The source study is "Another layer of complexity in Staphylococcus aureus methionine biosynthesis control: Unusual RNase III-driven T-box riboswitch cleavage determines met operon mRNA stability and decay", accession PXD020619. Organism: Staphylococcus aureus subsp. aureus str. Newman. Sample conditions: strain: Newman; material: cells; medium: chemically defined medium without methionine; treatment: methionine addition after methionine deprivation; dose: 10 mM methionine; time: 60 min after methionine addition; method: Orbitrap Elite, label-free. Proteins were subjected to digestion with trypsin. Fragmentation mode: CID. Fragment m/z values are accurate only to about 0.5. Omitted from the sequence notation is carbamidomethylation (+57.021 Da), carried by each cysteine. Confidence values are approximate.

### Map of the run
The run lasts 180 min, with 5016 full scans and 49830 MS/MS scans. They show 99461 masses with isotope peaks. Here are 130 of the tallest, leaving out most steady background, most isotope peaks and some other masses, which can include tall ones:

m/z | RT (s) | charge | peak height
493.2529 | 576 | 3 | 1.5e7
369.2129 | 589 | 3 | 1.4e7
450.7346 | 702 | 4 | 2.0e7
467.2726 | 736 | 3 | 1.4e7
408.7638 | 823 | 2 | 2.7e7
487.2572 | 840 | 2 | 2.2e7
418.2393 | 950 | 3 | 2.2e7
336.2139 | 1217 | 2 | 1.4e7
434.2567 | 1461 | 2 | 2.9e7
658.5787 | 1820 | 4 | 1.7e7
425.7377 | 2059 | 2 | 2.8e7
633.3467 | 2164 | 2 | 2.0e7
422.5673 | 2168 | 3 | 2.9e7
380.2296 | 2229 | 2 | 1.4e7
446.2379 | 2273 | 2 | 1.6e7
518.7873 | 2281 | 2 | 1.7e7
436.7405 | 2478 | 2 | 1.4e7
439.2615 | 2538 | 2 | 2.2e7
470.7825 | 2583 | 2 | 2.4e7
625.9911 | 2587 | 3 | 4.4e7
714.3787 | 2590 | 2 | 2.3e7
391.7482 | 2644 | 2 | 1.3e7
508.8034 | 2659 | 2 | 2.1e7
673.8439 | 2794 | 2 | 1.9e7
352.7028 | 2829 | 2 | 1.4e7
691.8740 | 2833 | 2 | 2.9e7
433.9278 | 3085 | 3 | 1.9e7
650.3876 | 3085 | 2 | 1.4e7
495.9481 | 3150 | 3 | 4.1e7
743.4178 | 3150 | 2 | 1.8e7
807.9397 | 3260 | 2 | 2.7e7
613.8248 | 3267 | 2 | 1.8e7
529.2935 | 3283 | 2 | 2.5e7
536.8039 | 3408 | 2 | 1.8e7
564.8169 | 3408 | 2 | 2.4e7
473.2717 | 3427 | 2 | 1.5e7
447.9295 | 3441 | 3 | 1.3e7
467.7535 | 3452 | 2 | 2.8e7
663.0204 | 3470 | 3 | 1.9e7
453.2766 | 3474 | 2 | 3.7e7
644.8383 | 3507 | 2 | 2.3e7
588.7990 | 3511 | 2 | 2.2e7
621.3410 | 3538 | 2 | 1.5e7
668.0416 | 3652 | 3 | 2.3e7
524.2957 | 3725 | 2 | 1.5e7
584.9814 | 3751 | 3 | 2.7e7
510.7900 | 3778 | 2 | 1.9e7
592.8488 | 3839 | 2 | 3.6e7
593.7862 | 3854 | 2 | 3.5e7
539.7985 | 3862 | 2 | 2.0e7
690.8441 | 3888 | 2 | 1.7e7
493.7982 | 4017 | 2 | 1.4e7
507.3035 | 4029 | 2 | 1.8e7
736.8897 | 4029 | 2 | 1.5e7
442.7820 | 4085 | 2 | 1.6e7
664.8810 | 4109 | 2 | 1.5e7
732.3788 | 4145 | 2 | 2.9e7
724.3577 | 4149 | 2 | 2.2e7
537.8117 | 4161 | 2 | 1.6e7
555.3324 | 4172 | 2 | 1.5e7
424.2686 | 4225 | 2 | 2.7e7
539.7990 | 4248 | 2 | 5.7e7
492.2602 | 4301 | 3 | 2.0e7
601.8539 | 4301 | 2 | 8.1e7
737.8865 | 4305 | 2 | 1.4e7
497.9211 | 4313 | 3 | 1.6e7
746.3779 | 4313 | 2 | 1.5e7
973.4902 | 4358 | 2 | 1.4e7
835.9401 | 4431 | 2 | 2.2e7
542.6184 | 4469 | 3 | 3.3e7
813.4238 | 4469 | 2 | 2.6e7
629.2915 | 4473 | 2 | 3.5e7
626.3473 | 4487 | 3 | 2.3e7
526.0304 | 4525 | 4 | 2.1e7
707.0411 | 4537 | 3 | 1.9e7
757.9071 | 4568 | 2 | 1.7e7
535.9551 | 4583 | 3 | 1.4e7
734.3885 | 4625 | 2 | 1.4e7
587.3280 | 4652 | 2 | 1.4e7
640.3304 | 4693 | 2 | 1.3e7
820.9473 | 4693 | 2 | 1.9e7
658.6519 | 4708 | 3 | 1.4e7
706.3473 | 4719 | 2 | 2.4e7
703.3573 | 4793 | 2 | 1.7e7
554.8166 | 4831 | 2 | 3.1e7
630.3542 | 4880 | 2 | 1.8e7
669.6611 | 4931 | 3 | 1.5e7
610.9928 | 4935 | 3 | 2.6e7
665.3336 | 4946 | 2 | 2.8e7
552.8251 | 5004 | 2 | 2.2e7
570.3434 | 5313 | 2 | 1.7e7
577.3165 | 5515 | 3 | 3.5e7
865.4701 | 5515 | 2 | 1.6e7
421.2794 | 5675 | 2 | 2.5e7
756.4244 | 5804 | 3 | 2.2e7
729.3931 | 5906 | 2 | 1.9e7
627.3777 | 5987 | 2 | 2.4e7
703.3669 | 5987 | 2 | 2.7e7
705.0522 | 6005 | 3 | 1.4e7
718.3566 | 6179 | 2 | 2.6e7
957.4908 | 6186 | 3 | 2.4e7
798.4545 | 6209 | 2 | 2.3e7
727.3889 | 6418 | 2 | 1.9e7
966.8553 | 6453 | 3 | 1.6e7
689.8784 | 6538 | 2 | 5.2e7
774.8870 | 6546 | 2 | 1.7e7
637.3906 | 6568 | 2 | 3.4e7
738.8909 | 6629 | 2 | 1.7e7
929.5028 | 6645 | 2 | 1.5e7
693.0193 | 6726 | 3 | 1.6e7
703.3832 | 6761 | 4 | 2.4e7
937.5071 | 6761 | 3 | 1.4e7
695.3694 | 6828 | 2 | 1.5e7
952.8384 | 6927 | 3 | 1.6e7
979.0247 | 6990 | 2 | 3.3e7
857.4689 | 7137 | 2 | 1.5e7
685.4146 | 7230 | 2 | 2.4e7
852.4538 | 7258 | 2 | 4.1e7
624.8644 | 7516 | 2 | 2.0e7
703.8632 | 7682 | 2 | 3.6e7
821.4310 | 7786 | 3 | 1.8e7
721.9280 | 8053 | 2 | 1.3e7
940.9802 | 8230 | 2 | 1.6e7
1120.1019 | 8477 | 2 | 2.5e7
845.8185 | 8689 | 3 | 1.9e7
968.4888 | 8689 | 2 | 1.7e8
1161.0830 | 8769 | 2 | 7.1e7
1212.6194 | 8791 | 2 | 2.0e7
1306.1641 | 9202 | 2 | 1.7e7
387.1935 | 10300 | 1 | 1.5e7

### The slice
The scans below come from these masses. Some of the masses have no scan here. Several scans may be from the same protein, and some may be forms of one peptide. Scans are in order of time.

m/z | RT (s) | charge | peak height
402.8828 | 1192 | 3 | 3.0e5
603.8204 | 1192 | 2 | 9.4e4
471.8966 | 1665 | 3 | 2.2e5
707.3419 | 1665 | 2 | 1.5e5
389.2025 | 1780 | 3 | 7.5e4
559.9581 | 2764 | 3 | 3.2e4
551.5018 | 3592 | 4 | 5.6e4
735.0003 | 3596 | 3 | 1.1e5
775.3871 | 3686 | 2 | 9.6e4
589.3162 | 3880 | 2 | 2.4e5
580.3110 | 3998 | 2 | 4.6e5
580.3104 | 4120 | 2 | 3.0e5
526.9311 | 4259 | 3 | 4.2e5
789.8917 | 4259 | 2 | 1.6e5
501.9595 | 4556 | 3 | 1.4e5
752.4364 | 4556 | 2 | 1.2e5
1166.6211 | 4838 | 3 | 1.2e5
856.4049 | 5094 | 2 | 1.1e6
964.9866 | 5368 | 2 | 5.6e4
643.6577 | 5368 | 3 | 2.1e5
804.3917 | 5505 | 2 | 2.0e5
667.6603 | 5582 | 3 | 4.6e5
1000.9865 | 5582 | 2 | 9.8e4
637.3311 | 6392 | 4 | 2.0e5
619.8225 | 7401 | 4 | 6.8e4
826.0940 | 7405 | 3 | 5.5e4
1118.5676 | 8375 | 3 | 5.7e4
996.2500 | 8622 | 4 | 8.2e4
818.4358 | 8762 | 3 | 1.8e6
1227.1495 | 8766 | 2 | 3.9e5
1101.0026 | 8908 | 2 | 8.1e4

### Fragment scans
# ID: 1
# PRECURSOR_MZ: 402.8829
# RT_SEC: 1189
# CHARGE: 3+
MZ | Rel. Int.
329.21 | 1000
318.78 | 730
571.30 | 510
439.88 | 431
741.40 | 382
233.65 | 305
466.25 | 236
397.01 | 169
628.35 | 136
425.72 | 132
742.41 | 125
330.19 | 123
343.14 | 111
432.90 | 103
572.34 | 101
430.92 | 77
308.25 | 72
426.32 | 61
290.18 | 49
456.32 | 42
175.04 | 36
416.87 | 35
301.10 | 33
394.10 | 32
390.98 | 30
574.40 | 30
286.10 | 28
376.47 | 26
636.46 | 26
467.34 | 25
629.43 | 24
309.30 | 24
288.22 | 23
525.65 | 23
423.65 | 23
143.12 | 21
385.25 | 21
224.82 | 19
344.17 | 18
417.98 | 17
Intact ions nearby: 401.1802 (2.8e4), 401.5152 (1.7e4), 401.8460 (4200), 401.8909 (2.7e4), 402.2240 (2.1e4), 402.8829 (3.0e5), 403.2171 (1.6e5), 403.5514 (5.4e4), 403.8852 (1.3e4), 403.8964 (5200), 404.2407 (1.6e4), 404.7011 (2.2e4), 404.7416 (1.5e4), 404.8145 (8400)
Peak labels: {"y1 +R": 175.04, "y3 +PG": 329.21, "y4 +H": 466.25, "y4++": 233.65, "y5++ +L": 290.18, "y6 +G": 636.46, "y6++": 318.78, "y8++ +ID": 432.90, "b3 +RAD": 343.14, "b4 +I": 456.32, "b5 +D": 571.30, "b5++": 286.10, "b6 +G": 628.35, "b7 +L": 741.40, "b8++ +H": 439.88, "precursor-H2O+++": 397.01, "y4 iso1": 467.34, "b5 iso1": 572.34, "b6 iso1": 629.43, "b7 iso1": 742.41}
First choice: RADIDGLHPGR
Confidence in the match: near certain
Also possible: none found
Protein: Phenylalanine--tRNA ligase beta subunit (pheT, P67040)

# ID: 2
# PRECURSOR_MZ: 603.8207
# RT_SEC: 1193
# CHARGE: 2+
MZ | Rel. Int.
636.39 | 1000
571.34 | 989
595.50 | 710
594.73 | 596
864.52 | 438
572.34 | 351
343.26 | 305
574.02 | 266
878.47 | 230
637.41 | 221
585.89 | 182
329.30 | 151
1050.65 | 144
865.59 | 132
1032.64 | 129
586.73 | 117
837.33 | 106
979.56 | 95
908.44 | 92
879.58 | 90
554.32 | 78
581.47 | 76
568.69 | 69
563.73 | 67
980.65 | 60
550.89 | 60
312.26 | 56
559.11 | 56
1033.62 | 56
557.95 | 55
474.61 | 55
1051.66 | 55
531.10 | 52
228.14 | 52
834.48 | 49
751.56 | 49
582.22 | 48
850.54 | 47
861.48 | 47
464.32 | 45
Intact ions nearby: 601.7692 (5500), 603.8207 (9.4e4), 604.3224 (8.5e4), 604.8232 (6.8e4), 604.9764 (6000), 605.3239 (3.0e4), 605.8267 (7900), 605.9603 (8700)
Same neutral mass as scan 1, in a different charge state and at about the same time. The peaks in common include scan 1's b3, b5, y3 and y6.
Peak labels: {"y3 +PGR": 329.30, "y6 +GLH": 636.39, "y7 +D": 751.56, "y8 +I": 864.52, "y9 +D": 979.56, "y10 +A": 1050.65, "b2 +RA": 228.14, "b3 +D": 343.26, "b5 +ID": 571.34, "b8 +GLH": 878.47, "b10 +PG": 1032.64, "y3-NH3": 312.26, "b5-NH3": 554.32, "b8-NH3": 861.48, "a8": 850.54, "precursor-H2O++": 594.73, "b5 iso1": 572.34, "y6 iso1": 637.41, "y8 iso1": 865.59, "b8 iso1": 879.58, "y9 iso1": 980.65, "y10 iso1": 1051.66}
First choice: RADIDGLHPGR
Confidence in the match: near certain
Also possible: none found
Protein: Phenylalanine--tRNA ligase beta subunit (pheT, P67040)

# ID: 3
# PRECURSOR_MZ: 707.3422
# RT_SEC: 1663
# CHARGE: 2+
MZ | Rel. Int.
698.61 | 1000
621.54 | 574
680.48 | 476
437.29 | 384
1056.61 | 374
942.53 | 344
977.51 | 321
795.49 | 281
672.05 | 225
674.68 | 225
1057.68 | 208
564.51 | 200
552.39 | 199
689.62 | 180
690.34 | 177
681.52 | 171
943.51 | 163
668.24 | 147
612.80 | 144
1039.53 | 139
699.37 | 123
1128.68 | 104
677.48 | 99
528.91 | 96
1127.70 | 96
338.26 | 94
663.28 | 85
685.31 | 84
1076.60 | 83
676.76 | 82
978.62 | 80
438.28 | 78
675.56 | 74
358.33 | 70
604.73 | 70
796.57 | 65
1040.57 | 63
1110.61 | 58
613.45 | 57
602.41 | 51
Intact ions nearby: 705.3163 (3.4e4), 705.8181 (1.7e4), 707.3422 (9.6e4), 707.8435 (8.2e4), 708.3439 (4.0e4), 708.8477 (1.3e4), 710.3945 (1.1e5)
Peak labels: {"y2 +YR": 338.26, "y3 +V": 437.29, "y4 +D": 552.39, "y5 +K": 680.48, "y6 +D": 795.49, "y7 +F": 942.53, "y8 +N": 1056.61, "y8++": 528.91, "y9 +A": 1127.70, "y9++": 564.51, "y10++ +N": 621.54, "y11++ +T": 672.05, "b4": 358.33, "b9": 977.51, "b10 +V": 1076.60, "y8-NH3": 1039.53, "y9-NH3": 1110.61, "b6-NH3": 602.41, "precursor-H2O++": 698.61, "y3 iso1": 438.28, "y5 iso1": 681.52, "y6 iso1": 796.57, "y7 iso1": 943.51, "b9 iso1": 978.62, "y8-NH3 iso1": 1040.57, "y8 iso1": 1057.68}
First choice: ATNANFDKDVYR
Confidence in the match: near certain
Also possible: none found
Protein: Phosphoribosylaminoimidazole-succinocarboxamide synthase (purC, A6QFS5)

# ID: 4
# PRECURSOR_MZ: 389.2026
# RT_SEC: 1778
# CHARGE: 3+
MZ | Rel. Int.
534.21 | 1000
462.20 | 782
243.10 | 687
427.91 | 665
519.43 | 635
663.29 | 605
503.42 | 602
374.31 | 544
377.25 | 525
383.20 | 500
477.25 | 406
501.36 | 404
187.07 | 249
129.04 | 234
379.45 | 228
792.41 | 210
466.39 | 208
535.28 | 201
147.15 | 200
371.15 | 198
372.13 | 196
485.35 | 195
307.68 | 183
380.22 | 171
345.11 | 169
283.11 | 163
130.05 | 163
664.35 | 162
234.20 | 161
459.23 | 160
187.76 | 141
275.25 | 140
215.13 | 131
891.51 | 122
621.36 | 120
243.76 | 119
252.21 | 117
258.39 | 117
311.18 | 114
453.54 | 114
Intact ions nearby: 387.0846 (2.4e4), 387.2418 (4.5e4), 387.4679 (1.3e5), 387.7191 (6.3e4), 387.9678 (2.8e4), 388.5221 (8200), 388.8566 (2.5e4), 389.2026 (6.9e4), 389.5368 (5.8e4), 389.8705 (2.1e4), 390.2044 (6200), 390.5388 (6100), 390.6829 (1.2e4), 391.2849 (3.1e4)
Peak labels: {"y1 +K": 147.15, "y2 +K": 275.25, "y3 +V": 374.31, "y3++": 187.76, "y4 +E": 503.42, "y4++": 252.21, "y6++ +GE": 345.11, "y8++ +FS[Dehydrated]": 453.54, "b4": 477.25, "b5 +G": 534.21, "b6 +E": 663.29, "b7 +E": 792.41, "b8 +V": 891.51, "y4-H2O": 485.35, "y5-H2O++": 307.68, "b2-H2O": 243.10, "b4-H2O": 459.23, "precursor-H2O+++": 383.20, "b5 iso1": 535.28, "b6 iso1": 664.35}
First choice: M[Oxidation]LFS[Dehydrated]GEEVKK
Confidence in the match: long shot
Also possible: M[Oxidation]LFSGE[Dehydrated]EVKK (long shot); M[Oxidation]LFSGEE[Dehydrated]VKK (long shot)
Protein: ABC transporter ATP-binding protein (NWMN_1303, A0A0H3KCP0), if the peptide is right

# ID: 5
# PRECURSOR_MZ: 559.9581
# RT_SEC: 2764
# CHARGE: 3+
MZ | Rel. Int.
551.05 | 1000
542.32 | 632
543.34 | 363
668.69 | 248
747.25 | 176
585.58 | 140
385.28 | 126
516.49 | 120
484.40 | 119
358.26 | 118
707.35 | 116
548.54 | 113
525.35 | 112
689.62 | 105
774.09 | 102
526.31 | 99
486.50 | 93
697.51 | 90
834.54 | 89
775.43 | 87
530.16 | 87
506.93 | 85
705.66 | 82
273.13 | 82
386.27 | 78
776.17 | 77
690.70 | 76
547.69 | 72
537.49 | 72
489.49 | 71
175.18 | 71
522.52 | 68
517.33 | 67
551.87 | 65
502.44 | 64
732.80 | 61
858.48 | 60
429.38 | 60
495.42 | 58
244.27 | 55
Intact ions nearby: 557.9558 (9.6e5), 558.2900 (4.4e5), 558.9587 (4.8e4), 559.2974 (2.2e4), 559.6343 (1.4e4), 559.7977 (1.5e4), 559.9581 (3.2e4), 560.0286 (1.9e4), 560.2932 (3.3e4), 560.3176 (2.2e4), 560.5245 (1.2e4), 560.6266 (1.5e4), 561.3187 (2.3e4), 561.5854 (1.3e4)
Peak labels: {"y6": 707.35, "y13++": 747.25, "y14++ +G": 775.43, "b8": 834.54, "b9++ +H": 486.50, "b13++": 705.66, "b14++ +H": 774.09, "b14+++": 516.49, "a4": 358.26}
First choice: KGISSVYVHPEPDHL
Confidence in the match: near certain
Also possible: none found
Protein: Cation efflux family protein (NWMN_2316, A0A0H3KEV2)

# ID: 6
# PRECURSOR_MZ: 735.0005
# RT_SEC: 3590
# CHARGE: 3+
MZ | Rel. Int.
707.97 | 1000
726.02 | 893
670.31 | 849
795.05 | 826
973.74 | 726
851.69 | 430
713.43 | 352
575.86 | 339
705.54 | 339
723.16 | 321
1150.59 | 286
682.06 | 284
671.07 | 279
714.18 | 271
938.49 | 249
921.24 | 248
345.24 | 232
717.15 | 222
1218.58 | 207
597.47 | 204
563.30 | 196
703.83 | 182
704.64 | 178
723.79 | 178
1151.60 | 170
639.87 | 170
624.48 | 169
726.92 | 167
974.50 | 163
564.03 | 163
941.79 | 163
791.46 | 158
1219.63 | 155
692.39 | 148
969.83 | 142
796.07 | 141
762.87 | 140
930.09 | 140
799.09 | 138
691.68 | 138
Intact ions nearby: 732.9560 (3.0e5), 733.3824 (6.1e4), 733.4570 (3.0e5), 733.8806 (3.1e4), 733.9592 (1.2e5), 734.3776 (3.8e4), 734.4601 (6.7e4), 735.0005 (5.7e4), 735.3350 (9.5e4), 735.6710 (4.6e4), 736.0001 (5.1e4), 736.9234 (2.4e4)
Peak labels: {"y3 +GIR": 345.24, "y7": 791.46, "y8 +F": 938.49, "y11++ +KPD": 639.87, "y12++ +M[Oxidation]": 713.43, "y13++ +Y": 795.05, "y14++ +I": 851.69, "y16++ +DE": 973.74, "y17+++ +K": 692.39, "b15++": 930.09, "b10-H2O++": 624.48, "b13-H2O++": 799.09, "y10++ or b9++": 575.86, "y10 or b9": 1150.59}
First choice: EKDEIYM[Oxidation]KPDFSDEDGIR
Confidence in the match: near certain
Also possible: none found
Protein: ABC transporter ATP-binding protein (NWMN_1303, A0A0H3KCP0)

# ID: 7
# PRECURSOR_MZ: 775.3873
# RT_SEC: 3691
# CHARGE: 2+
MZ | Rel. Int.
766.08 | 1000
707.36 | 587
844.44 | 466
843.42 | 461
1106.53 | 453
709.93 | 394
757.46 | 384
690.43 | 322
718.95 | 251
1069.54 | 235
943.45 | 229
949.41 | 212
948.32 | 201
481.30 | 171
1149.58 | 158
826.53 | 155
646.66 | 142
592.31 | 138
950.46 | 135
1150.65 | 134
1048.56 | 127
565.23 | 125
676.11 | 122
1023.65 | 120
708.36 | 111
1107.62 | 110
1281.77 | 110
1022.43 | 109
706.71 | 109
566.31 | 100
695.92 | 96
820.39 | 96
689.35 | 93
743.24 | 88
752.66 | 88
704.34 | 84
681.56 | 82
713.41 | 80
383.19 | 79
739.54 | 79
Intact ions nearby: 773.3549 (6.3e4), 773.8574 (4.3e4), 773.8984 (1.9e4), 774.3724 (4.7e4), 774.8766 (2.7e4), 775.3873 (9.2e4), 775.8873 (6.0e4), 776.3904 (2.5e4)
Peak labels: {"y4": 481.30, "y6 +PE": 707.36, "y7 +H": 844.44, "y8 +V": 943.45, "y9 +Y": 1106.53, "y12++ +SSV": 690.43, "b8": 843.42, "b10 +PE": 1069.54, "b12 +PD": 1281.77, "b13++ +H": 709.93, "y5-H2O": 592.31, "y6-H2O": 689.35, "precursor-H2O++": 766.08, "y6 iso1": 708.36, "y9 iso1": 1107.62}
First choice: GISSVYVHPEPDHL
Confidence in the match: near certain
Also possible: none found
Protein: Cation efflux family protein (NWMN_2316, A0A0H3KEV2)

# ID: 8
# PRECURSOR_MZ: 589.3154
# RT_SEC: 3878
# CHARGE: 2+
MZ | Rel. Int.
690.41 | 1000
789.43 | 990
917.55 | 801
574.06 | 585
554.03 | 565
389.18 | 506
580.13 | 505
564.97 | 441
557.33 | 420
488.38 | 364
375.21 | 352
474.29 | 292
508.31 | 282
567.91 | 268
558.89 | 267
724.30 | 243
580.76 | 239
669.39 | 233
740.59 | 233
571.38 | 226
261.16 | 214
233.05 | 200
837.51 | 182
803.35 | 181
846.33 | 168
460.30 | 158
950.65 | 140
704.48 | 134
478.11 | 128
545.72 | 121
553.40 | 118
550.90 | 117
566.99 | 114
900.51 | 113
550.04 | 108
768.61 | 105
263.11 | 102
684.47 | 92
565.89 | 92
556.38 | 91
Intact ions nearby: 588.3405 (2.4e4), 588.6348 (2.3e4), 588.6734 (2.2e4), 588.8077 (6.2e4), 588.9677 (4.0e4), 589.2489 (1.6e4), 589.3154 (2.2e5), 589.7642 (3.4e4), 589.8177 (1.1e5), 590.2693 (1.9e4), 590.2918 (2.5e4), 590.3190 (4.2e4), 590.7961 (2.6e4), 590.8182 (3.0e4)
Peak labels: {"y3 +SLR": 375.21, "y4 +V": 474.29, "y6 +TD": 690.41, "y7 +V": 789.43, "y8 +Q": 917.55, "b2 +M[Oxidation]L": 261.16, "b3 +Q": 389.18, "b4 +V": 488.38, "b7 +TDV": 803.35, "y8-NH3": 900.51, "a2": 233.05, "a4": 460.30, "b5-H2O or y5-H2O": 571.38, "precursor-H2O++": 580.13}
First choice: M[Oxidation]LQVTDVSLR
Confidence in the match: near certain
Also possible: none found
Protein: ABC transporter ATP-binding protein (NWMN_1303, A0A0H3KCP0)

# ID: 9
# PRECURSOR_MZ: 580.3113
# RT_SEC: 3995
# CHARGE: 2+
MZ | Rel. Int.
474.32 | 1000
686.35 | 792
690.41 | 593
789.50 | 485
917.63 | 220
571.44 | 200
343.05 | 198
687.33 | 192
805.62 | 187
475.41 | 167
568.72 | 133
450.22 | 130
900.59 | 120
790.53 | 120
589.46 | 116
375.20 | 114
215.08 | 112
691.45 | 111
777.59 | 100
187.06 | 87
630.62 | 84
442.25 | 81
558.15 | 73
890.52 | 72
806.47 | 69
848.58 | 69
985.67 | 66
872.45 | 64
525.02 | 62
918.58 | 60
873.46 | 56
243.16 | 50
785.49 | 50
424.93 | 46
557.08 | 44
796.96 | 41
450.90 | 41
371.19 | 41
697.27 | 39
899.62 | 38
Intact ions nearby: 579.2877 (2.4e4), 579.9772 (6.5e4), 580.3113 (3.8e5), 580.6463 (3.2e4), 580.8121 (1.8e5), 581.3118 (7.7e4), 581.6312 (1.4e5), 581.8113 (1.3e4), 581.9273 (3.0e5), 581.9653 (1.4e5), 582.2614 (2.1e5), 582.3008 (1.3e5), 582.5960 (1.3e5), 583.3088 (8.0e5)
Peak labels: none
First choice: not identified

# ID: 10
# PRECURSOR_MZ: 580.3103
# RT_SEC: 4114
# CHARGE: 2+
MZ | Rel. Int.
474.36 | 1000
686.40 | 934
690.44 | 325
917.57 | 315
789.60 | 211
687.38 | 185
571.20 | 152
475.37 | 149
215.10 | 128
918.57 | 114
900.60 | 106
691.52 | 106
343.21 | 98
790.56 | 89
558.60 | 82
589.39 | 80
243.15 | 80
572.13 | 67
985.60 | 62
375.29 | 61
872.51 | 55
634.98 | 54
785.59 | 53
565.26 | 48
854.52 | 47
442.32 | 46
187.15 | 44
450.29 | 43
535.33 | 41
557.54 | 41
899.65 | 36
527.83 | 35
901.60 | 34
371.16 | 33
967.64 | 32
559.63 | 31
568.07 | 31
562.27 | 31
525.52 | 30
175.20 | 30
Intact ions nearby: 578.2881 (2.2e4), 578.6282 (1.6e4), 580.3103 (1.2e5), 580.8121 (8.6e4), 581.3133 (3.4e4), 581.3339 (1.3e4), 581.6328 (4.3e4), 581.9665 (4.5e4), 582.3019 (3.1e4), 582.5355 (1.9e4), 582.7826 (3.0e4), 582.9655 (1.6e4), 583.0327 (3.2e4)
Peak labels: none
First choice: unassigned

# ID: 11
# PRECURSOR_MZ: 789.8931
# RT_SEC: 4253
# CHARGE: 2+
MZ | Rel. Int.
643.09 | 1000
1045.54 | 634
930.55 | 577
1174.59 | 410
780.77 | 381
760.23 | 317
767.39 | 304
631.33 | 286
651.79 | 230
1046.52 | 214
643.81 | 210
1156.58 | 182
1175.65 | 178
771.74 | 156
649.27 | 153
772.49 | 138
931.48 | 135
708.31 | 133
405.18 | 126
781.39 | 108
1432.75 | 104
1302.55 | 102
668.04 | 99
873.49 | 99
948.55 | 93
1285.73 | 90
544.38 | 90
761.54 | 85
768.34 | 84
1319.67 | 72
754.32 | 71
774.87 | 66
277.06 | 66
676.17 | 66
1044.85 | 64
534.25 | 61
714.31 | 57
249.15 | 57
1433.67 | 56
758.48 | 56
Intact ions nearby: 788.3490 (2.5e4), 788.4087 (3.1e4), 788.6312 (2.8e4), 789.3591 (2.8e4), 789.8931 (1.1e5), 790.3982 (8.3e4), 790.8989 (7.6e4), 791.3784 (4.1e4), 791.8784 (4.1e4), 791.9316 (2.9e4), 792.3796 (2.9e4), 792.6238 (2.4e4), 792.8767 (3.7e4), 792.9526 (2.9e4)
Peak labels: {"y4": 544.38, "y6 +ES": 760.23, "y7 +I": 873.49, "y8 +G": 930.55, "y9 +N[Deamidated]": 1045.54, "y10 +E": 1174.59, "y11++ +Q": 651.79, "b2 +YL": 277.06, "b3 +Q": 405.18, "b4 +E": 534.25, "b5 +N[Deamidated]": 649.27, "b8 +GIE": 948.55, "b11 +SHF": 1319.67, "b12 +I": 1432.75, "y10-H2O": 1156.58, "y11-H2O++": 643.09, "a2": 249.15, "y5 or b5-H2O": 631.33, "y11 or b11-NH3": 1302.55, "precursor-H2O++": 780.77, "y8 iso1": 931.48, "y9 iso1": 1046.52, "y10 iso1": 1175.65, "b12 iso1": 1433.67}
First choice: YLQEN[Deamidated]GIESHFIK
Confidence in the match: near certain
Also possible: none found
Protein: Phosphoribosylaminoimidazole-succinocarboxamide synthase (purC, A6QFS5)

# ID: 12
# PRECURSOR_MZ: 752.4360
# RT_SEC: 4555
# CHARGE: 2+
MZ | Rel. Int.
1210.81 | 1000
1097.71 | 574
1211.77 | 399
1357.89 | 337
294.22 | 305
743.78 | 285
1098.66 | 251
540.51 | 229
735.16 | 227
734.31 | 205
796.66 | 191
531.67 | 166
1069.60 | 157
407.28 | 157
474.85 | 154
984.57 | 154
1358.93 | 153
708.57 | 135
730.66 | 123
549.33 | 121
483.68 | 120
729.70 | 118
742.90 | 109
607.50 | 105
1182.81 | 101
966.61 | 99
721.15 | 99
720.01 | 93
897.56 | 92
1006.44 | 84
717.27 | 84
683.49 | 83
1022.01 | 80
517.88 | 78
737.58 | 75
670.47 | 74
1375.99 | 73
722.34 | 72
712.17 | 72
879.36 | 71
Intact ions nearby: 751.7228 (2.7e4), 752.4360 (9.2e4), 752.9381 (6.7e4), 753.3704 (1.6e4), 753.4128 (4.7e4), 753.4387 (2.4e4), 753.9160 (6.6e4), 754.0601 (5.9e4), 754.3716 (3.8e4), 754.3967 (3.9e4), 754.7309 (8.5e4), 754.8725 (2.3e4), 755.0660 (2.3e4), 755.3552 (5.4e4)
Peak labels: {"y2 +FK": 294.22, "y3 +I": 407.28, "y5 +SI": 607.50, "y6 +T": 708.57, "b6": 683.49, "b7 +I": 796.66, "b8 +T": 897.56, "b9 +S": 984.57, "b10 +I": 1097.71, "b11 +I": 1210.81, "b12 +F": 1357.89, "b9-H2O": 966.61, "b12-H2O++": 670.47, "a11": 1182.81, "precursor-H2O++": 743.78, "b10 iso1": 1098.66, "b11 iso1": 1211.77, "b12 iso1": 1358.93}
First choice: GRLNNQITSIIFK
Confidence in the match: near certain
Also possible: none found
Protein: Phosphoribosylaminoimidazole-succinocarboxamide synthase (purC, A6QFS5)

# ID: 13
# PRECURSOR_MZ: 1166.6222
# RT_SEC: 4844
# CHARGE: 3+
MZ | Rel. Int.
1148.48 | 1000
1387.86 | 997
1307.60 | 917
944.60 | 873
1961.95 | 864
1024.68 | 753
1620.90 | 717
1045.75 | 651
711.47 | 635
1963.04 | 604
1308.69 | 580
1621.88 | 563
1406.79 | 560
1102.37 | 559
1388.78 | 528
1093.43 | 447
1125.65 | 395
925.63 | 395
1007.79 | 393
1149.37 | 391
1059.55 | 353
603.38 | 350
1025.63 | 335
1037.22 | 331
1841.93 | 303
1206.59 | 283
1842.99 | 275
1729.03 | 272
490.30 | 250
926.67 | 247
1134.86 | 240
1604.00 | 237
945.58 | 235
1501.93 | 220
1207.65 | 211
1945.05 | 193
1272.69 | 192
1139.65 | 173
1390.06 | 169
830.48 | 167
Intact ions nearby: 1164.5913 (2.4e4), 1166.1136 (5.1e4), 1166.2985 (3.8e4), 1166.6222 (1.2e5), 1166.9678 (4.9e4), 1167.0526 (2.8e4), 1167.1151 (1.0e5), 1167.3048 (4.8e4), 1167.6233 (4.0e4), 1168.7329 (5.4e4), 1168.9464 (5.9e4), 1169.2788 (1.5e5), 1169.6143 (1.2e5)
Peak labels: none
First choice: unidentified

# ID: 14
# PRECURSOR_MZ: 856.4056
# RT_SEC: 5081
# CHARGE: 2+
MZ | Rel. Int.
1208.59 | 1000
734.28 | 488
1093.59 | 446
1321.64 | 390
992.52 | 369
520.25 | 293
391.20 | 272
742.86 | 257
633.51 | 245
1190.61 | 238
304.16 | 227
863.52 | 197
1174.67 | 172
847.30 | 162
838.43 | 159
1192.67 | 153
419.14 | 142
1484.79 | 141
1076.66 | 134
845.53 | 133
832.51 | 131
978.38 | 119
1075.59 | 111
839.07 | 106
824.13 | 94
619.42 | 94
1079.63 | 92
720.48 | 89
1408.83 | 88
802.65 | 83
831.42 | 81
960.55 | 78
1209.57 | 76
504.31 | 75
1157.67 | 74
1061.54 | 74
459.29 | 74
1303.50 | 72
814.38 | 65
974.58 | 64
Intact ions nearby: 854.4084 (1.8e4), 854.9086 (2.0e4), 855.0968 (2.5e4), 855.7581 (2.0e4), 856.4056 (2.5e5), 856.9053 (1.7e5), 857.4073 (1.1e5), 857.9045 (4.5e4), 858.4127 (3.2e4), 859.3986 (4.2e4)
Peak labels: {"y2 +ER": 304.16, "y3 +D": 419.14, "y4 +T": 520.25, "y5 +L": 633.51, "y6 +T": 734.28, "y7 +E": 863.52, "y8 +E": 992.52, "y9 +T": 1093.59, "y10 +D": 1208.59, "y11 +L": 1321.64, "y12 +Y": 1484.79, "y12++": 742.86, "b3 +LNY": 391.20, "b4 +L": 504.31, "b5 +D": 619.42, "b6 +T": 720.48, "b8 +EE": 978.38, "b9 +T": 1079.63, "b10 +L": 1192.67, "b12 +TD": 1408.83, "y7-H2O": 845.53, "y8-H2O": 974.58, "y9-H2O": 1075.59, "y9-NH3": 1076.66, "y10-H2O": 1190.61, "y11-H2O": 1303.50, "b7-H2O": 831.42, "b7-NH3": 832.51, "b8-H2O": 960.55, "b9-H2O": 1061.54, "b10-H2O": 1174.67, "precursor-H2O++": 847.30, "y10 iso1": 1209.57}
First choice: LNYLDTEETLTDER
Confidence in the match: near certain
Also possible: none found
Protein: Phenylalanine--tRNA ligase beta subunit (pheT, P67040)

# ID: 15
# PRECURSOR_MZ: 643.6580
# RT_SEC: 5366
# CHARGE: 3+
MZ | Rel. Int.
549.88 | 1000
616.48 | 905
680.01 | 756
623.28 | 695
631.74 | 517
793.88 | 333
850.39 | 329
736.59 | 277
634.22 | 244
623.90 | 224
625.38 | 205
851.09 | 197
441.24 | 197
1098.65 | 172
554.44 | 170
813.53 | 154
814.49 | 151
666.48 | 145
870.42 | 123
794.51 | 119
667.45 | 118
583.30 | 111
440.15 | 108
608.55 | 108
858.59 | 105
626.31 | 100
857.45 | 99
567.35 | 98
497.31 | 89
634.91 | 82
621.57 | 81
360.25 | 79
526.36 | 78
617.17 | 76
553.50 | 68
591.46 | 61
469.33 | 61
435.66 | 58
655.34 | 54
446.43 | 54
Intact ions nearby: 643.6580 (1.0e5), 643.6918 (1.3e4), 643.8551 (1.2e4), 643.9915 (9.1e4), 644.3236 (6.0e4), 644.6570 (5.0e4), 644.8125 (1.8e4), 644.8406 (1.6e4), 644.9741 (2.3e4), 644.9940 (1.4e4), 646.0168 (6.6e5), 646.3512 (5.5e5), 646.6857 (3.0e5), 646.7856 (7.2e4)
Peak labels: {"y4": 446.43, "y5 +H": 583.30, "y8 +SEA": 870.42, "y8++": 435.66, "y10 +PM": 1098.65, "y10++": 549.88, "y11++ +M[Oxidation]": 623.28, "y12++ +L": 680.01, "y13++ +L": 736.59, "y14++ +D": 793.88, "y15++ +I": 850.39, "y15+++": 567.35, "b4-H2O": 440.15, "b4-NH3": 441.24, "b6-H2O": 666.48}
First choice: QTIDLLM[Oxidation]PMSEAHASLR
Confidence in the match: near certain
Also possible: none found
Protein: Phenylalanine--tRNA ligase beta subunit (pheT, P67040)

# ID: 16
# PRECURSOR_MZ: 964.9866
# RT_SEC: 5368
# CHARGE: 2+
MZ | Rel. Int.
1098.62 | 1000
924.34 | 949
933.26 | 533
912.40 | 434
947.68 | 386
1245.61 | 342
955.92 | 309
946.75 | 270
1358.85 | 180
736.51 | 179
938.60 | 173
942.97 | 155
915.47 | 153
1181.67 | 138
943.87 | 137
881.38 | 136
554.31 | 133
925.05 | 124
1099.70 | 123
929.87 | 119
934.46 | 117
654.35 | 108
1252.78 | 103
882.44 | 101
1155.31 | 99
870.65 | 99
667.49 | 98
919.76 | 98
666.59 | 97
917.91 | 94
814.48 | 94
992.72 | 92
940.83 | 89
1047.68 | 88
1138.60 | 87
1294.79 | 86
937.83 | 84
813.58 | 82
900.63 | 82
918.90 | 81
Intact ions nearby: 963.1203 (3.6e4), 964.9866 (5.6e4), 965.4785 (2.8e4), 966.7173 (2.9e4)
The same neutral mass as scan 15, at another charge and at about the same time. The peaks in common include scan 15's y8, y10 and y13++.
Peak labels: {"y6": 654.35, "y8 +SE": 870.65, "y10 +PM": 1098.62, "y11 +M[Oxidation]": 1245.61, "y12 +L": 1358.85, "y13++ +L": 736.51, "b5-NH3": 554.31, "b6-H2O": 666.59, "b6-NH3": 667.49, "b7-H2O": 813.58, "b7-NH3": 814.48, "precursor-H2O++": 955.92, "y10 iso1": 1099.70}
First choice: QTIDLLM[Oxidation]PMSEAHASLR
Confidence in the match: very likely
Also possible: none found
Protein: Phenylalanine--tRNA ligase beta subunit (pheT, P67040)

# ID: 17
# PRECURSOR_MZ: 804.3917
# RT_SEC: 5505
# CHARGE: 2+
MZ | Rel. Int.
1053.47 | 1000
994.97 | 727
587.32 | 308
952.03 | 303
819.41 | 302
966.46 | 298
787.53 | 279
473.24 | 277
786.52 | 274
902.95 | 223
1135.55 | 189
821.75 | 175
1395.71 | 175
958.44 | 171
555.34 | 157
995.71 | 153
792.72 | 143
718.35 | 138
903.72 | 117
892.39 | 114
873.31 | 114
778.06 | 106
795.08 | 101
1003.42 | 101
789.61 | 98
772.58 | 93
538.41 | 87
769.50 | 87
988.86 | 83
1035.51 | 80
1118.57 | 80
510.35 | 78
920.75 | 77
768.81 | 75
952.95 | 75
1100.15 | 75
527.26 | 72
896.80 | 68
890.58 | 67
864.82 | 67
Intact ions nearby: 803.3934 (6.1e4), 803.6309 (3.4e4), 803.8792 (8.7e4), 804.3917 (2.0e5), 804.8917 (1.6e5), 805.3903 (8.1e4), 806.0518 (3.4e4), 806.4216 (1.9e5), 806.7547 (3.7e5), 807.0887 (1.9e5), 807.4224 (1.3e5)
Peak labels: {"y4": 473.24, "y5 +N": 587.32, "y6 +M": 718.35, "y7 +T": 819.41, "y8 +F": 966.46, "y9 +S": 1053.47, "y12 +DNI": 1395.71, "b5": 555.34, "b8 +SFT": 890.58, "b10 +MN": 1135.55, "y9-H2O": 1035.51, "b5-NH3": 538.41, "b10-NH3": 1118.57}
First choice: VLDNISFTMNPNDK
Confidence in the match: near certain
Also possible: none found
Protein: ABC transporter ATP-binding protein (NWMN_1303, A0A0H3KCP0)

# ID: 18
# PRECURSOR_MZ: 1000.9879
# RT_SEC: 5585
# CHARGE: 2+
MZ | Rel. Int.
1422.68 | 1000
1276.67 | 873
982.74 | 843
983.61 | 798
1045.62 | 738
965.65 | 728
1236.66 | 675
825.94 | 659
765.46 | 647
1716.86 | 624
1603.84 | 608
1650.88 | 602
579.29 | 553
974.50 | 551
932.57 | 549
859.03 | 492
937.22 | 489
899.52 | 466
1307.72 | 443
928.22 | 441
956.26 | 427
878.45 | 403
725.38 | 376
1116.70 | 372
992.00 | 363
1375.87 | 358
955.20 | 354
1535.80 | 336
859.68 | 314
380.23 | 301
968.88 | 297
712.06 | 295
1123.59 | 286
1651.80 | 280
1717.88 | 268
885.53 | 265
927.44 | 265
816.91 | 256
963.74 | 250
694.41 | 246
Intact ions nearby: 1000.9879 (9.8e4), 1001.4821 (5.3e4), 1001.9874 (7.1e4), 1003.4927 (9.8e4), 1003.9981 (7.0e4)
Peak labels: {"y5": 579.29, "y6 +D": 694.41, "y7 +A": 765.46, "y8 +I": 878.45, "y10 +TH": 1116.70, "y11 +C": 1276.67, "y12 +V": 1375.87, "y14 +NN": 1603.84, "y15 +L": 1716.86, "y15++": 859.03, "y16++ +F": 932.57, "b6": 725.38, "b7 +C": 885.53, "b9 +TH": 1123.59, "b10 +I": 1236.66, "b11 +A": 1307.72, "b12 +D": 1422.68, "b12++": 712.06, "b13 +L": 1535.80, "b14 +D": 1650.88, "b14++": 825.94, "b15++ +F": 899.52, "b16++ +G": 928.22, "b3-H2O": 380.23, "b14-H2O++": 816.91, "precursor-H2O++": 992.00, "b14 iso1": 1651.80, "y15 iso1": 1717.88}
First choice: HFLNNVCTHIADLDFGK
Confidence in the match: near certain
Also possible: none found
Protein: ABC transporter ATP-binding protein (NWMN_1303, A0A0H3KCP0)

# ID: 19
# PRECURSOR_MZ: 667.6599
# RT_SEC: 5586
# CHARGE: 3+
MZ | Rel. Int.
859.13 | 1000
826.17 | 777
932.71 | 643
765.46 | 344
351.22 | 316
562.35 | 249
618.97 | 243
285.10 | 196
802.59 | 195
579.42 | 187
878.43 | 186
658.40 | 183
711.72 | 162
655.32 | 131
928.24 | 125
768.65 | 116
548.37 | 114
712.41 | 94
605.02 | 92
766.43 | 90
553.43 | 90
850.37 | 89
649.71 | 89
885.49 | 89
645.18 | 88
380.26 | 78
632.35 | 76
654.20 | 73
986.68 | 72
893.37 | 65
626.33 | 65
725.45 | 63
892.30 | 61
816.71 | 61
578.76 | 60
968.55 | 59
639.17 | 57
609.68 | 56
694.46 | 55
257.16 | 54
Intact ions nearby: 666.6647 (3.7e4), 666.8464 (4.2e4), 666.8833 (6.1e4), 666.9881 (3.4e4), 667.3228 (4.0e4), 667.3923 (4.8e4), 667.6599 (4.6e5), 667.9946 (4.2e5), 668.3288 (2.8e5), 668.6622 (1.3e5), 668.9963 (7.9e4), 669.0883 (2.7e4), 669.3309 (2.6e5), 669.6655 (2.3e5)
Same neutral mass as scan 18, at another charge and at about the same time. Shared peaks include that scan's b14++, b16++, y5, y6, y7, y8, y15++ and y16++.
Peak labels: {"y3 +FGK": 351.22, "y5 +LD": 579.42, "y6 +D": 694.46, "y7 +A": 765.46, "y8 +I": 878.43, "y11++ +CTH": 639.17, "y14++ +NNV": 802.59, "y15++ +L": 859.13, "y16++ +F": 932.71, "b2 +HF": 285.10, "b5 +LNN": 626.33, "b6 +V": 725.45, "b7 +C": 885.49, "b8 +T": 986.68, "b10++ +HI": 618.97, "b12++ +AD": 711.72, "b13++ +L": 768.65, "b14++ +D": 826.17, "b16++ +FG": 928.24, "b3-H2O": 380.26, "b8-H2O": 968.55, "b9-H2O++": 553.43, "a2": 257.16, "b9++ or y5-NH3": 562.35, "y7 iso1": 766.43}
First choice: HFLNNVCTHIADLDFGK
Confidence in the match: near certain
Also possible: none found
Protein: ABC transporter ATP-binding protein (NWMN_1303, A0A0H3KCP0)

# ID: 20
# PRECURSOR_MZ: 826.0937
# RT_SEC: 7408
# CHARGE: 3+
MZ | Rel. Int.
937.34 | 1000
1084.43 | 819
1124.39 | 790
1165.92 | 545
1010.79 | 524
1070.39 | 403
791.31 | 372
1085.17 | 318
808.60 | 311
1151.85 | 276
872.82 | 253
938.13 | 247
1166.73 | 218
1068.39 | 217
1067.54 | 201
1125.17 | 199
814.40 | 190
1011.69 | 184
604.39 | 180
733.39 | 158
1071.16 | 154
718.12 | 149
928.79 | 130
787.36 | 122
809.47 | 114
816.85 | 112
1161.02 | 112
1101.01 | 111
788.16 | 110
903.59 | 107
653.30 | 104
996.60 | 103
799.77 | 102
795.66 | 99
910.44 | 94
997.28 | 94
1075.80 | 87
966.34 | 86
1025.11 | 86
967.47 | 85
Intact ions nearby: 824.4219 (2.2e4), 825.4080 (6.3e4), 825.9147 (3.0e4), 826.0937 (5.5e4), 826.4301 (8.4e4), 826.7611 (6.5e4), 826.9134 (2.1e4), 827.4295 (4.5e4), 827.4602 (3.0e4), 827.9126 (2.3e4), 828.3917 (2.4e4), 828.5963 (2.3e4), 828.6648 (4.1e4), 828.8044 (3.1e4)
Peak labels: {"y4": 604.39, "y5 +E": 733.39, "y12++": 787.36, "y19++": 1161.02, "b8": 903.59, "b11++ +VFR": 653.30, "b12++ +E": 718.12, "b15++ +PLV": 872.82, "b17++ +EF": 1010.79, "b18++ +F": 1084.43, "b19++ +Y": 1165.92, "y15++ or b16++": 937.34}
First choice: RLGFENGEVFREPLVEFFYK
Confidence in the match: near certain
Also possible: none found
Protein: Phosphoribosylaminoimidazole-succinocarboxamide synthase (purC, A6QFS5)

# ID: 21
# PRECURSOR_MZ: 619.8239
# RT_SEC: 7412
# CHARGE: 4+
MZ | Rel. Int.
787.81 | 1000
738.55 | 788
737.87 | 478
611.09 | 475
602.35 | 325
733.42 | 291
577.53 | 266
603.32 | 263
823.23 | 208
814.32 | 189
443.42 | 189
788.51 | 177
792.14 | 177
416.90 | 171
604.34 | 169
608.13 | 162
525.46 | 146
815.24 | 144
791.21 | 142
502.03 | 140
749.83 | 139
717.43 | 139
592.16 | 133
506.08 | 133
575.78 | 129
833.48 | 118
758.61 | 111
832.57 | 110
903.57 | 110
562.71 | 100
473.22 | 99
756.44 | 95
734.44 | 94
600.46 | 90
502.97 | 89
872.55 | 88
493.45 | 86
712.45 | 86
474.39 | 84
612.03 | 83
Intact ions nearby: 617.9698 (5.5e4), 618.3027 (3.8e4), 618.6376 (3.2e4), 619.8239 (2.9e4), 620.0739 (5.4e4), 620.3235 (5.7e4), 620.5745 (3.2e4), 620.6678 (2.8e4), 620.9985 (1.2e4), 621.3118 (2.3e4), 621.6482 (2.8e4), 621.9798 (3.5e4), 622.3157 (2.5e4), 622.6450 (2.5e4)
The same neutral mass as scan 20, at another charge and at about the same time. The peaks in common include that scan's b8, b15++, y5 and y12++.
Peak labels: {"y5": 733.42, "y6 +V": 832.57, "y6++": 416.90, "y11++": 737.87, "y12++ +V": 787.81, "b6": 717.43, "b8 +GE": 903.57, "b9++ +V": 502.03, "b14++": 823.23, "b15++ +V": 872.55, "b7-H2O": 756.44, "y5 iso1": 734.44}
First choice: RLGFENGEVFREPLVEFFYK
Confidence in the match: near certain
Also possible: none found
Protein: Phosphoribosylaminoimidazole-succinocarboxamide synthase (purC, A6QFS5)

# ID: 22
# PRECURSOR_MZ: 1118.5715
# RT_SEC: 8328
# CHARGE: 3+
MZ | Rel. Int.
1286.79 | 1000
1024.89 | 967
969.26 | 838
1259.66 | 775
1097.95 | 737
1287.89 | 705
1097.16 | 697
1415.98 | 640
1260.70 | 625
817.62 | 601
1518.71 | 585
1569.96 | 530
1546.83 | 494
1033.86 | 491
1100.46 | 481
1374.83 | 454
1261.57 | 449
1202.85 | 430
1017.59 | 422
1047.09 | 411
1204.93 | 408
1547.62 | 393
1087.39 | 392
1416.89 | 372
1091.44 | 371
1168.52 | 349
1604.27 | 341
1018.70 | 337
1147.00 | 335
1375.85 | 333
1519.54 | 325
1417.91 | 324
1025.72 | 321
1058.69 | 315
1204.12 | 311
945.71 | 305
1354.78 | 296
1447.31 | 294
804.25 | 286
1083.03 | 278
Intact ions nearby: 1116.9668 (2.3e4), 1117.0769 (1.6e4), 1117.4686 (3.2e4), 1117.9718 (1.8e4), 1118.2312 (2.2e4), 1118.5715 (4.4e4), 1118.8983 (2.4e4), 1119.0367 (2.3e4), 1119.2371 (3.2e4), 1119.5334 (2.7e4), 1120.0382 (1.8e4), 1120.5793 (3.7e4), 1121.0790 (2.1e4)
Peak labels: {"y8": 817.62, "y10 +SI": 1017.59, "y12 +LE": 1259.66, "y13 +D": 1374.83, "y18++": 969.26, "y19++ +E": 1033.86, "y20++ +D": 1091.44, "y22++ +LL": 1204.12, "b25++": 1354.78, "b30++": 1604.27, "y15-H2O++": 804.25, "y10 iso1": 1018.70, "y13 iso1": 1375.85}
First choice: MMLSSANVLLLDEPTNHLDLESITAVNDGLK
Confidence in the match: very likely
Also possible: none found
Protein: ABC transporter ATP-binding protein (NWMN_1303, A0A0H3KCP0)

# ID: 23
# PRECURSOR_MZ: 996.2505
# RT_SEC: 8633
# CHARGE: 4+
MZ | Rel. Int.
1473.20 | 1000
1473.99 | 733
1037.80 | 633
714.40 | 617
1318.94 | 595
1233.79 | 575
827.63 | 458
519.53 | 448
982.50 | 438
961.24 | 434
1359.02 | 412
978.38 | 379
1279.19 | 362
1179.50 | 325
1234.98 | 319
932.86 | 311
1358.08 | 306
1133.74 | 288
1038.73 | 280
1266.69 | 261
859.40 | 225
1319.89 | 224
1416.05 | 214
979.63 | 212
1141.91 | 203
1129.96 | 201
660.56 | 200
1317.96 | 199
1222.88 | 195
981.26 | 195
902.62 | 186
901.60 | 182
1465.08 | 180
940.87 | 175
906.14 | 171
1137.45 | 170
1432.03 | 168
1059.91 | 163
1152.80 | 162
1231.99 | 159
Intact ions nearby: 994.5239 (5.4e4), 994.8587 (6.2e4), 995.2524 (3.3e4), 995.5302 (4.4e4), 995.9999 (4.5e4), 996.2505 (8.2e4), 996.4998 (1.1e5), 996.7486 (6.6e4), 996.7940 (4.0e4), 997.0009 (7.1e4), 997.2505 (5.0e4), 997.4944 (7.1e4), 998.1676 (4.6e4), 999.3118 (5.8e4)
Peak labels: {"y6": 714.40, "y7 +I": 827.63, "y9 +PL": 1037.80, "y9++": 519.53, "y11 +ND": 1266.69, "y18++": 1059.91, "y30+++": 1179.50, "b15++": 859.40, "b16++ +F": 932.86, "b23++": 1359.02, "b24++ +N": 1416.05, "b25++ +D": 1473.20, "b25+++": 982.50, "y9 iso1": 1038.73}
First choice: LGFEN[Deamidated]GEVFREPLVEFFYKNDALNDPLITDDHVK
Confidence in the match: toss-up
Also possible: LGFENGEVFREPLVEFFYKNDALNDPLITDDHVK selected as M+1 (long shot); LGFENGEVFREPLVEFFYKN[Deamidated]DALNDPLITDDHVK (long shot)
Protein: Phosphoribosylaminoimidazole-succinocarboxamide synthase (purC, A6QFS5), if the peptide is right

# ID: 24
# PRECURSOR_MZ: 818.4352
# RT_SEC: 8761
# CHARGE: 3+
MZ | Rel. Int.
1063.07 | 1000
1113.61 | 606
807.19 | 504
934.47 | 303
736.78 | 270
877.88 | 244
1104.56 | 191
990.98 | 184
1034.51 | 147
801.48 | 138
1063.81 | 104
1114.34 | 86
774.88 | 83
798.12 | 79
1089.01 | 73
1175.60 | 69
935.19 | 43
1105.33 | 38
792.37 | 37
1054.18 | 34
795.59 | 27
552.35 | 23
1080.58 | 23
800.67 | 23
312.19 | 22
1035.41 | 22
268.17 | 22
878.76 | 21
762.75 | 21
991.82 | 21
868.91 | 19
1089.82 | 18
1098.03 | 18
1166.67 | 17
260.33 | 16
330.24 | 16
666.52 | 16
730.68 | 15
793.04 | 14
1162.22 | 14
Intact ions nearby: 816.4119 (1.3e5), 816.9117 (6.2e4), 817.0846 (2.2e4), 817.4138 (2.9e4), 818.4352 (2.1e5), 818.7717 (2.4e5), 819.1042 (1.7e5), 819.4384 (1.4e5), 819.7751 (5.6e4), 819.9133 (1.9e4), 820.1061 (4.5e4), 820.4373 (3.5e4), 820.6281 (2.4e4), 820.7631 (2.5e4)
Peak labels: {"y12++": 762.75, "y14++ +ET": 877.88, "y15++ +I": 934.47, "y16++ +L": 990.98, "y17++ +S": 1034.51, "y18++ +G": 1063.07, "b3 +NNT": 330.24, "b14++": 798.12, "b3-H2O": 312.19, "a8": 801.48, "y19-H2O+++ or y19-NH3+++": 736.78, "y20-NH3+++ or y20-H2O+++": 774.88, "y19-NH3++ or y19-H2O++": 1104.56}
First choice: NNTGSLIETYQIFLNKLEDLK
Confidence in the match: very likely
Also possible: none found
Protein: Phosphoribosylaminoimidazole-succinocarboxamide synthase (purC, A6QFS5)

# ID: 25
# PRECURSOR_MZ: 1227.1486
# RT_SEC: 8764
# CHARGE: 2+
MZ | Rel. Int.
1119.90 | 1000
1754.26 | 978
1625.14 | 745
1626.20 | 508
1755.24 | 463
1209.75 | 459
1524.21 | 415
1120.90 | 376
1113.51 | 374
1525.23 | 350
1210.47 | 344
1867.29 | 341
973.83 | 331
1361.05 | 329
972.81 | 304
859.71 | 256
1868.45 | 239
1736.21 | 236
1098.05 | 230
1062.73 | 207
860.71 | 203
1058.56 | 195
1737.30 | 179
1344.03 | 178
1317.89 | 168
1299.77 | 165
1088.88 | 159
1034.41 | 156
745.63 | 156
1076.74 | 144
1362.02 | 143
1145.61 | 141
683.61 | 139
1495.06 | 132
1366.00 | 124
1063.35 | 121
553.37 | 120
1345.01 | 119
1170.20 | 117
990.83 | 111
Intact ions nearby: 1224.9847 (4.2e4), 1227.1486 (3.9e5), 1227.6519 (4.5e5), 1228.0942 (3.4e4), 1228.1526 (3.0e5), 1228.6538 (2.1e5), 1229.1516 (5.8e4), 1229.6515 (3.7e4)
Same neutral mass as scan 24, at another charge and at about the same time. Shared peaks include scan 24's y16++, y17++ and y18++.
Peak labels: {"y6": 745.63, "y7 +N": 859.71, "y8 +L": 972.81, "y9 +F": 1119.90, "y11 +QI": 1361.05, "y12 +Y": 1524.21, "y13 +T": 1625.14, "y14 +E": 1754.26, "y15 +I": 1867.29, "y16++ +L": 990.83, "y17++ +S": 1034.41, "y18++ +G": 1062.73, "y19++ +T": 1113.51, "b19++": 1098.05, "y11-NH3": 1344.03, "y14-H2O": 1736.21, "b7-NH3": 683.61, "b10-NH3": 1076.74, "b12-NH3": 1317.89, "y9 iso1": 1120.90, "y11-NH3 iso1": 1345.01, "y11 iso1": 1362.02, "y12 iso1": 1525.23, "y13 iso1": 1626.20, "y14-H2O iso1": 1737.30, "y14 iso1": 1755.24, "y15 iso1": 1868.45}
First choice: NNTGSLIETYQIFLNKLEDLK
Confidence in the match: near certain
Also possible: none found
Protein: Phosphoribosylaminoimidazole-succinocarboxamide synthase (purC, A6QFS5)

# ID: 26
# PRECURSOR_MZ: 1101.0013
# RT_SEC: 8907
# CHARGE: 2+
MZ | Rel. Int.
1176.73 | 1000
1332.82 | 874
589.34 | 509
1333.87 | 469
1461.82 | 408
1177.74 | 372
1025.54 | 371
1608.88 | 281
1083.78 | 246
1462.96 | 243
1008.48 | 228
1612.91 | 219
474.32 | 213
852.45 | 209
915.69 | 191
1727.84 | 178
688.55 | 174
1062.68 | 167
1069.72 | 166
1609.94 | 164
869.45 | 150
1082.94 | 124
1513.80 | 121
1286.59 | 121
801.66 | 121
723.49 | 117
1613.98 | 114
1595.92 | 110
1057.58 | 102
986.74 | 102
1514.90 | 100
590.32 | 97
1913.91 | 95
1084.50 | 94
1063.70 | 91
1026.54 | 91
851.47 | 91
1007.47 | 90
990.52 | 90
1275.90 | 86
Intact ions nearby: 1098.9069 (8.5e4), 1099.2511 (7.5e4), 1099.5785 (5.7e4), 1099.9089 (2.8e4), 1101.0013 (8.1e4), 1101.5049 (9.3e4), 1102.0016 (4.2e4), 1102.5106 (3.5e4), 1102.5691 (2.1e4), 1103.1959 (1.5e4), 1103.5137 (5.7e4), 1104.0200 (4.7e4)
Peak labels: {"y3 +WLR": 474.32, "y4 +D": 589.34, "y5 +V": 688.55, "y6 +L": 801.66, "y7 +N": 915.69, "y8 +M[Oxidation]": 1062.68, "y9 +N": 1176.73, "y10 +V": 1275.90, "y11 +G": 1332.82, "y12 +E": 1461.82, "y13 +F": 1608.88, "y16++ +SEF": 986.74, "b7": 869.45, "b9 +GV": 1025.54, "b11 +NM[Oxidation]": 1286.59, "b13 +NL": 1513.80, "b14 +V": 1612.91, "b15 +D": 1727.84, "b16 +W": 1913.91, "b6-NH3": 723.49, "b7-H2O": 851.47, "b7-NH3": 852.45, "b9-H2O": 1007.47, "b9-NH3": 1008.48, "y4 iso1": 590.32, "b9 iso1": 1026.54, "y8 iso1": 1063.70, "y9 iso1": 1177.74, "y11 iso1": 1333.87, "y12 iso1": 1462.96, "b13 iso1": 1514.90, "y13 iso1": 1609.94, "b14 iso1": 1613.98}
First choice: DNSEFFEGVNM[Oxidation]NLVDWLR
Confidence in the match: near certain
Also possible: none found
Protein: ABC transporter ATP-binding protein (NWMN_1303, A0A0H3KCP0)

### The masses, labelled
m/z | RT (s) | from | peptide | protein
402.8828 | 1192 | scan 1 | RADIDGLHPGR | pheT
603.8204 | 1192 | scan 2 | RADIDGLHPGR | pheT
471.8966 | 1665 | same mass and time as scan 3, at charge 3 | ATNANFDKDVYR | purC
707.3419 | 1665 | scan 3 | ATNANFDKDVYR | purC
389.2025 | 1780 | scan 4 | M[Oxidation]LFS[Dehydrated]GEEVKK (only a guess) | ABC transporter ATP-binding protein (A0A0H3KCP0), if the peptide is right
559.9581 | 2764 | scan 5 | KGISSVYVHPEPDHL | Cation efflux family protein (A0A0H3KEV2)
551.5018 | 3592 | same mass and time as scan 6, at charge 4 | EKDEIYM[Oxidation]KPDFSDEDGIR | ABC transporter ATP-binding protein (A0A0H3KCP0)
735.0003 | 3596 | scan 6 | EKDEIYM[Oxidation]KPDFSDEDGIR | ABC transporter ATP-binding protein (A0A0H3KCP0)
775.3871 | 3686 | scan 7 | GISSVYVHPEPDHL | Cation efflux family protein (A0A0H3KEV2)
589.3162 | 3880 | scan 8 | M[Oxidation]LQVTDVSLR | ABC transporter ATP-binding protein (A0A0H3KCP0)
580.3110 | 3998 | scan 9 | not assigned | -
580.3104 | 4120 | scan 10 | not assigned | -
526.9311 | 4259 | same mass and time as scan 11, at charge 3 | YLQEN[Deamidated]GIESHFIK | purC
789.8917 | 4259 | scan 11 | YLQEN[Deamidated]GIESHFIK | purC
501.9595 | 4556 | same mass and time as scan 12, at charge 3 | GRLNNQITSIIFK | purC
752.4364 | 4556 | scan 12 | GRLNNQITSIIFK | purC
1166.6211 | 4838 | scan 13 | not assigned | -
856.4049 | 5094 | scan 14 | LNYLDTEETLTDER | pheT
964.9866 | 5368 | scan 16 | QTIDLLM[Oxidation]PMSEAHASLR | pheT
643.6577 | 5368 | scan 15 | QTIDLLM[Oxidation]PMSEAHASLR | pheT
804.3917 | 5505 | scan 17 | VLDNISFTMNPNDK | ABC transporter ATP-binding protein (A0A0H3KCP0)
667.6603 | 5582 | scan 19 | HFLNNVCTHIADLDFGK | ABC transporter ATP-binding protein (A0A0H3KCP0)
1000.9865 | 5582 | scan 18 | HFLNNVCTHIADLDFGK | ABC transporter ATP-binding protein (A0A0H3KCP0)
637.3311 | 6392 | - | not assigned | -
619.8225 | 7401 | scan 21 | RLGFENGEVFREPLVEFFYK | purC
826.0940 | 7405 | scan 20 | RLGFENGEVFREPLVEFFYK | purC
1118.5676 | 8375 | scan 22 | MMLSSANVLLLDEPTNHLDLESITAVNDGLK | ABC transporter ATP-binding protein (A0A0H3KCP0)
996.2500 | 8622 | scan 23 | LGFEN[Deamidated]GEVFREPLVEFFYKNDALNDPLITDDHVK (uncertain) | purC, if the peptide is right
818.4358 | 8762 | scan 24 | NNTGSLIETYQIFLNKLEDLK | purC
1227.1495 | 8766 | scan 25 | NNTGSLIETYQIFLNKLEDLK | purC
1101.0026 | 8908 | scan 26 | DNSEFFEGVNM[Oxidation]NLVDWLR | ABC transporter ATP-binding protein (A0A0H3KCP0)

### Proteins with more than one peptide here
- Scans 1, 2, 14, 15 and 16: 3 peptides of Phenylalanine--tRNA ligase beta subunit (pheT, P67040). These scans cover residues 538-554, 644-654 and 767-780 of its 800 residues.
- Scans 3, 11, 12, 20, 21, 24 and 25: 5 peptides of Phosphoribosylaminoimidazole-succinocarboxamide synthase (purC, A6QFS5). These scans cover residues 44-69, 101-120 and 202-234 of its 234 residues. Scan 23 may belong here too.
- Scans 5 and 7: 2 peptides of Cation efflux family protein (NWMN_2316, A0A0H3KEV2). These scans cover residues 274-288 of its 288 residues.
- Scans 6, 8, 17, 18, 19, 22 and 26: 6 peptides of ABC transporter ATP-binding protein (NWMN_1303, A0A0H3KCP0). These scans cover residues 1-10, 98-115, 213-229, 334-347, 390-407 and 454-484 of its 533 residues. Scan 4 may belong here too.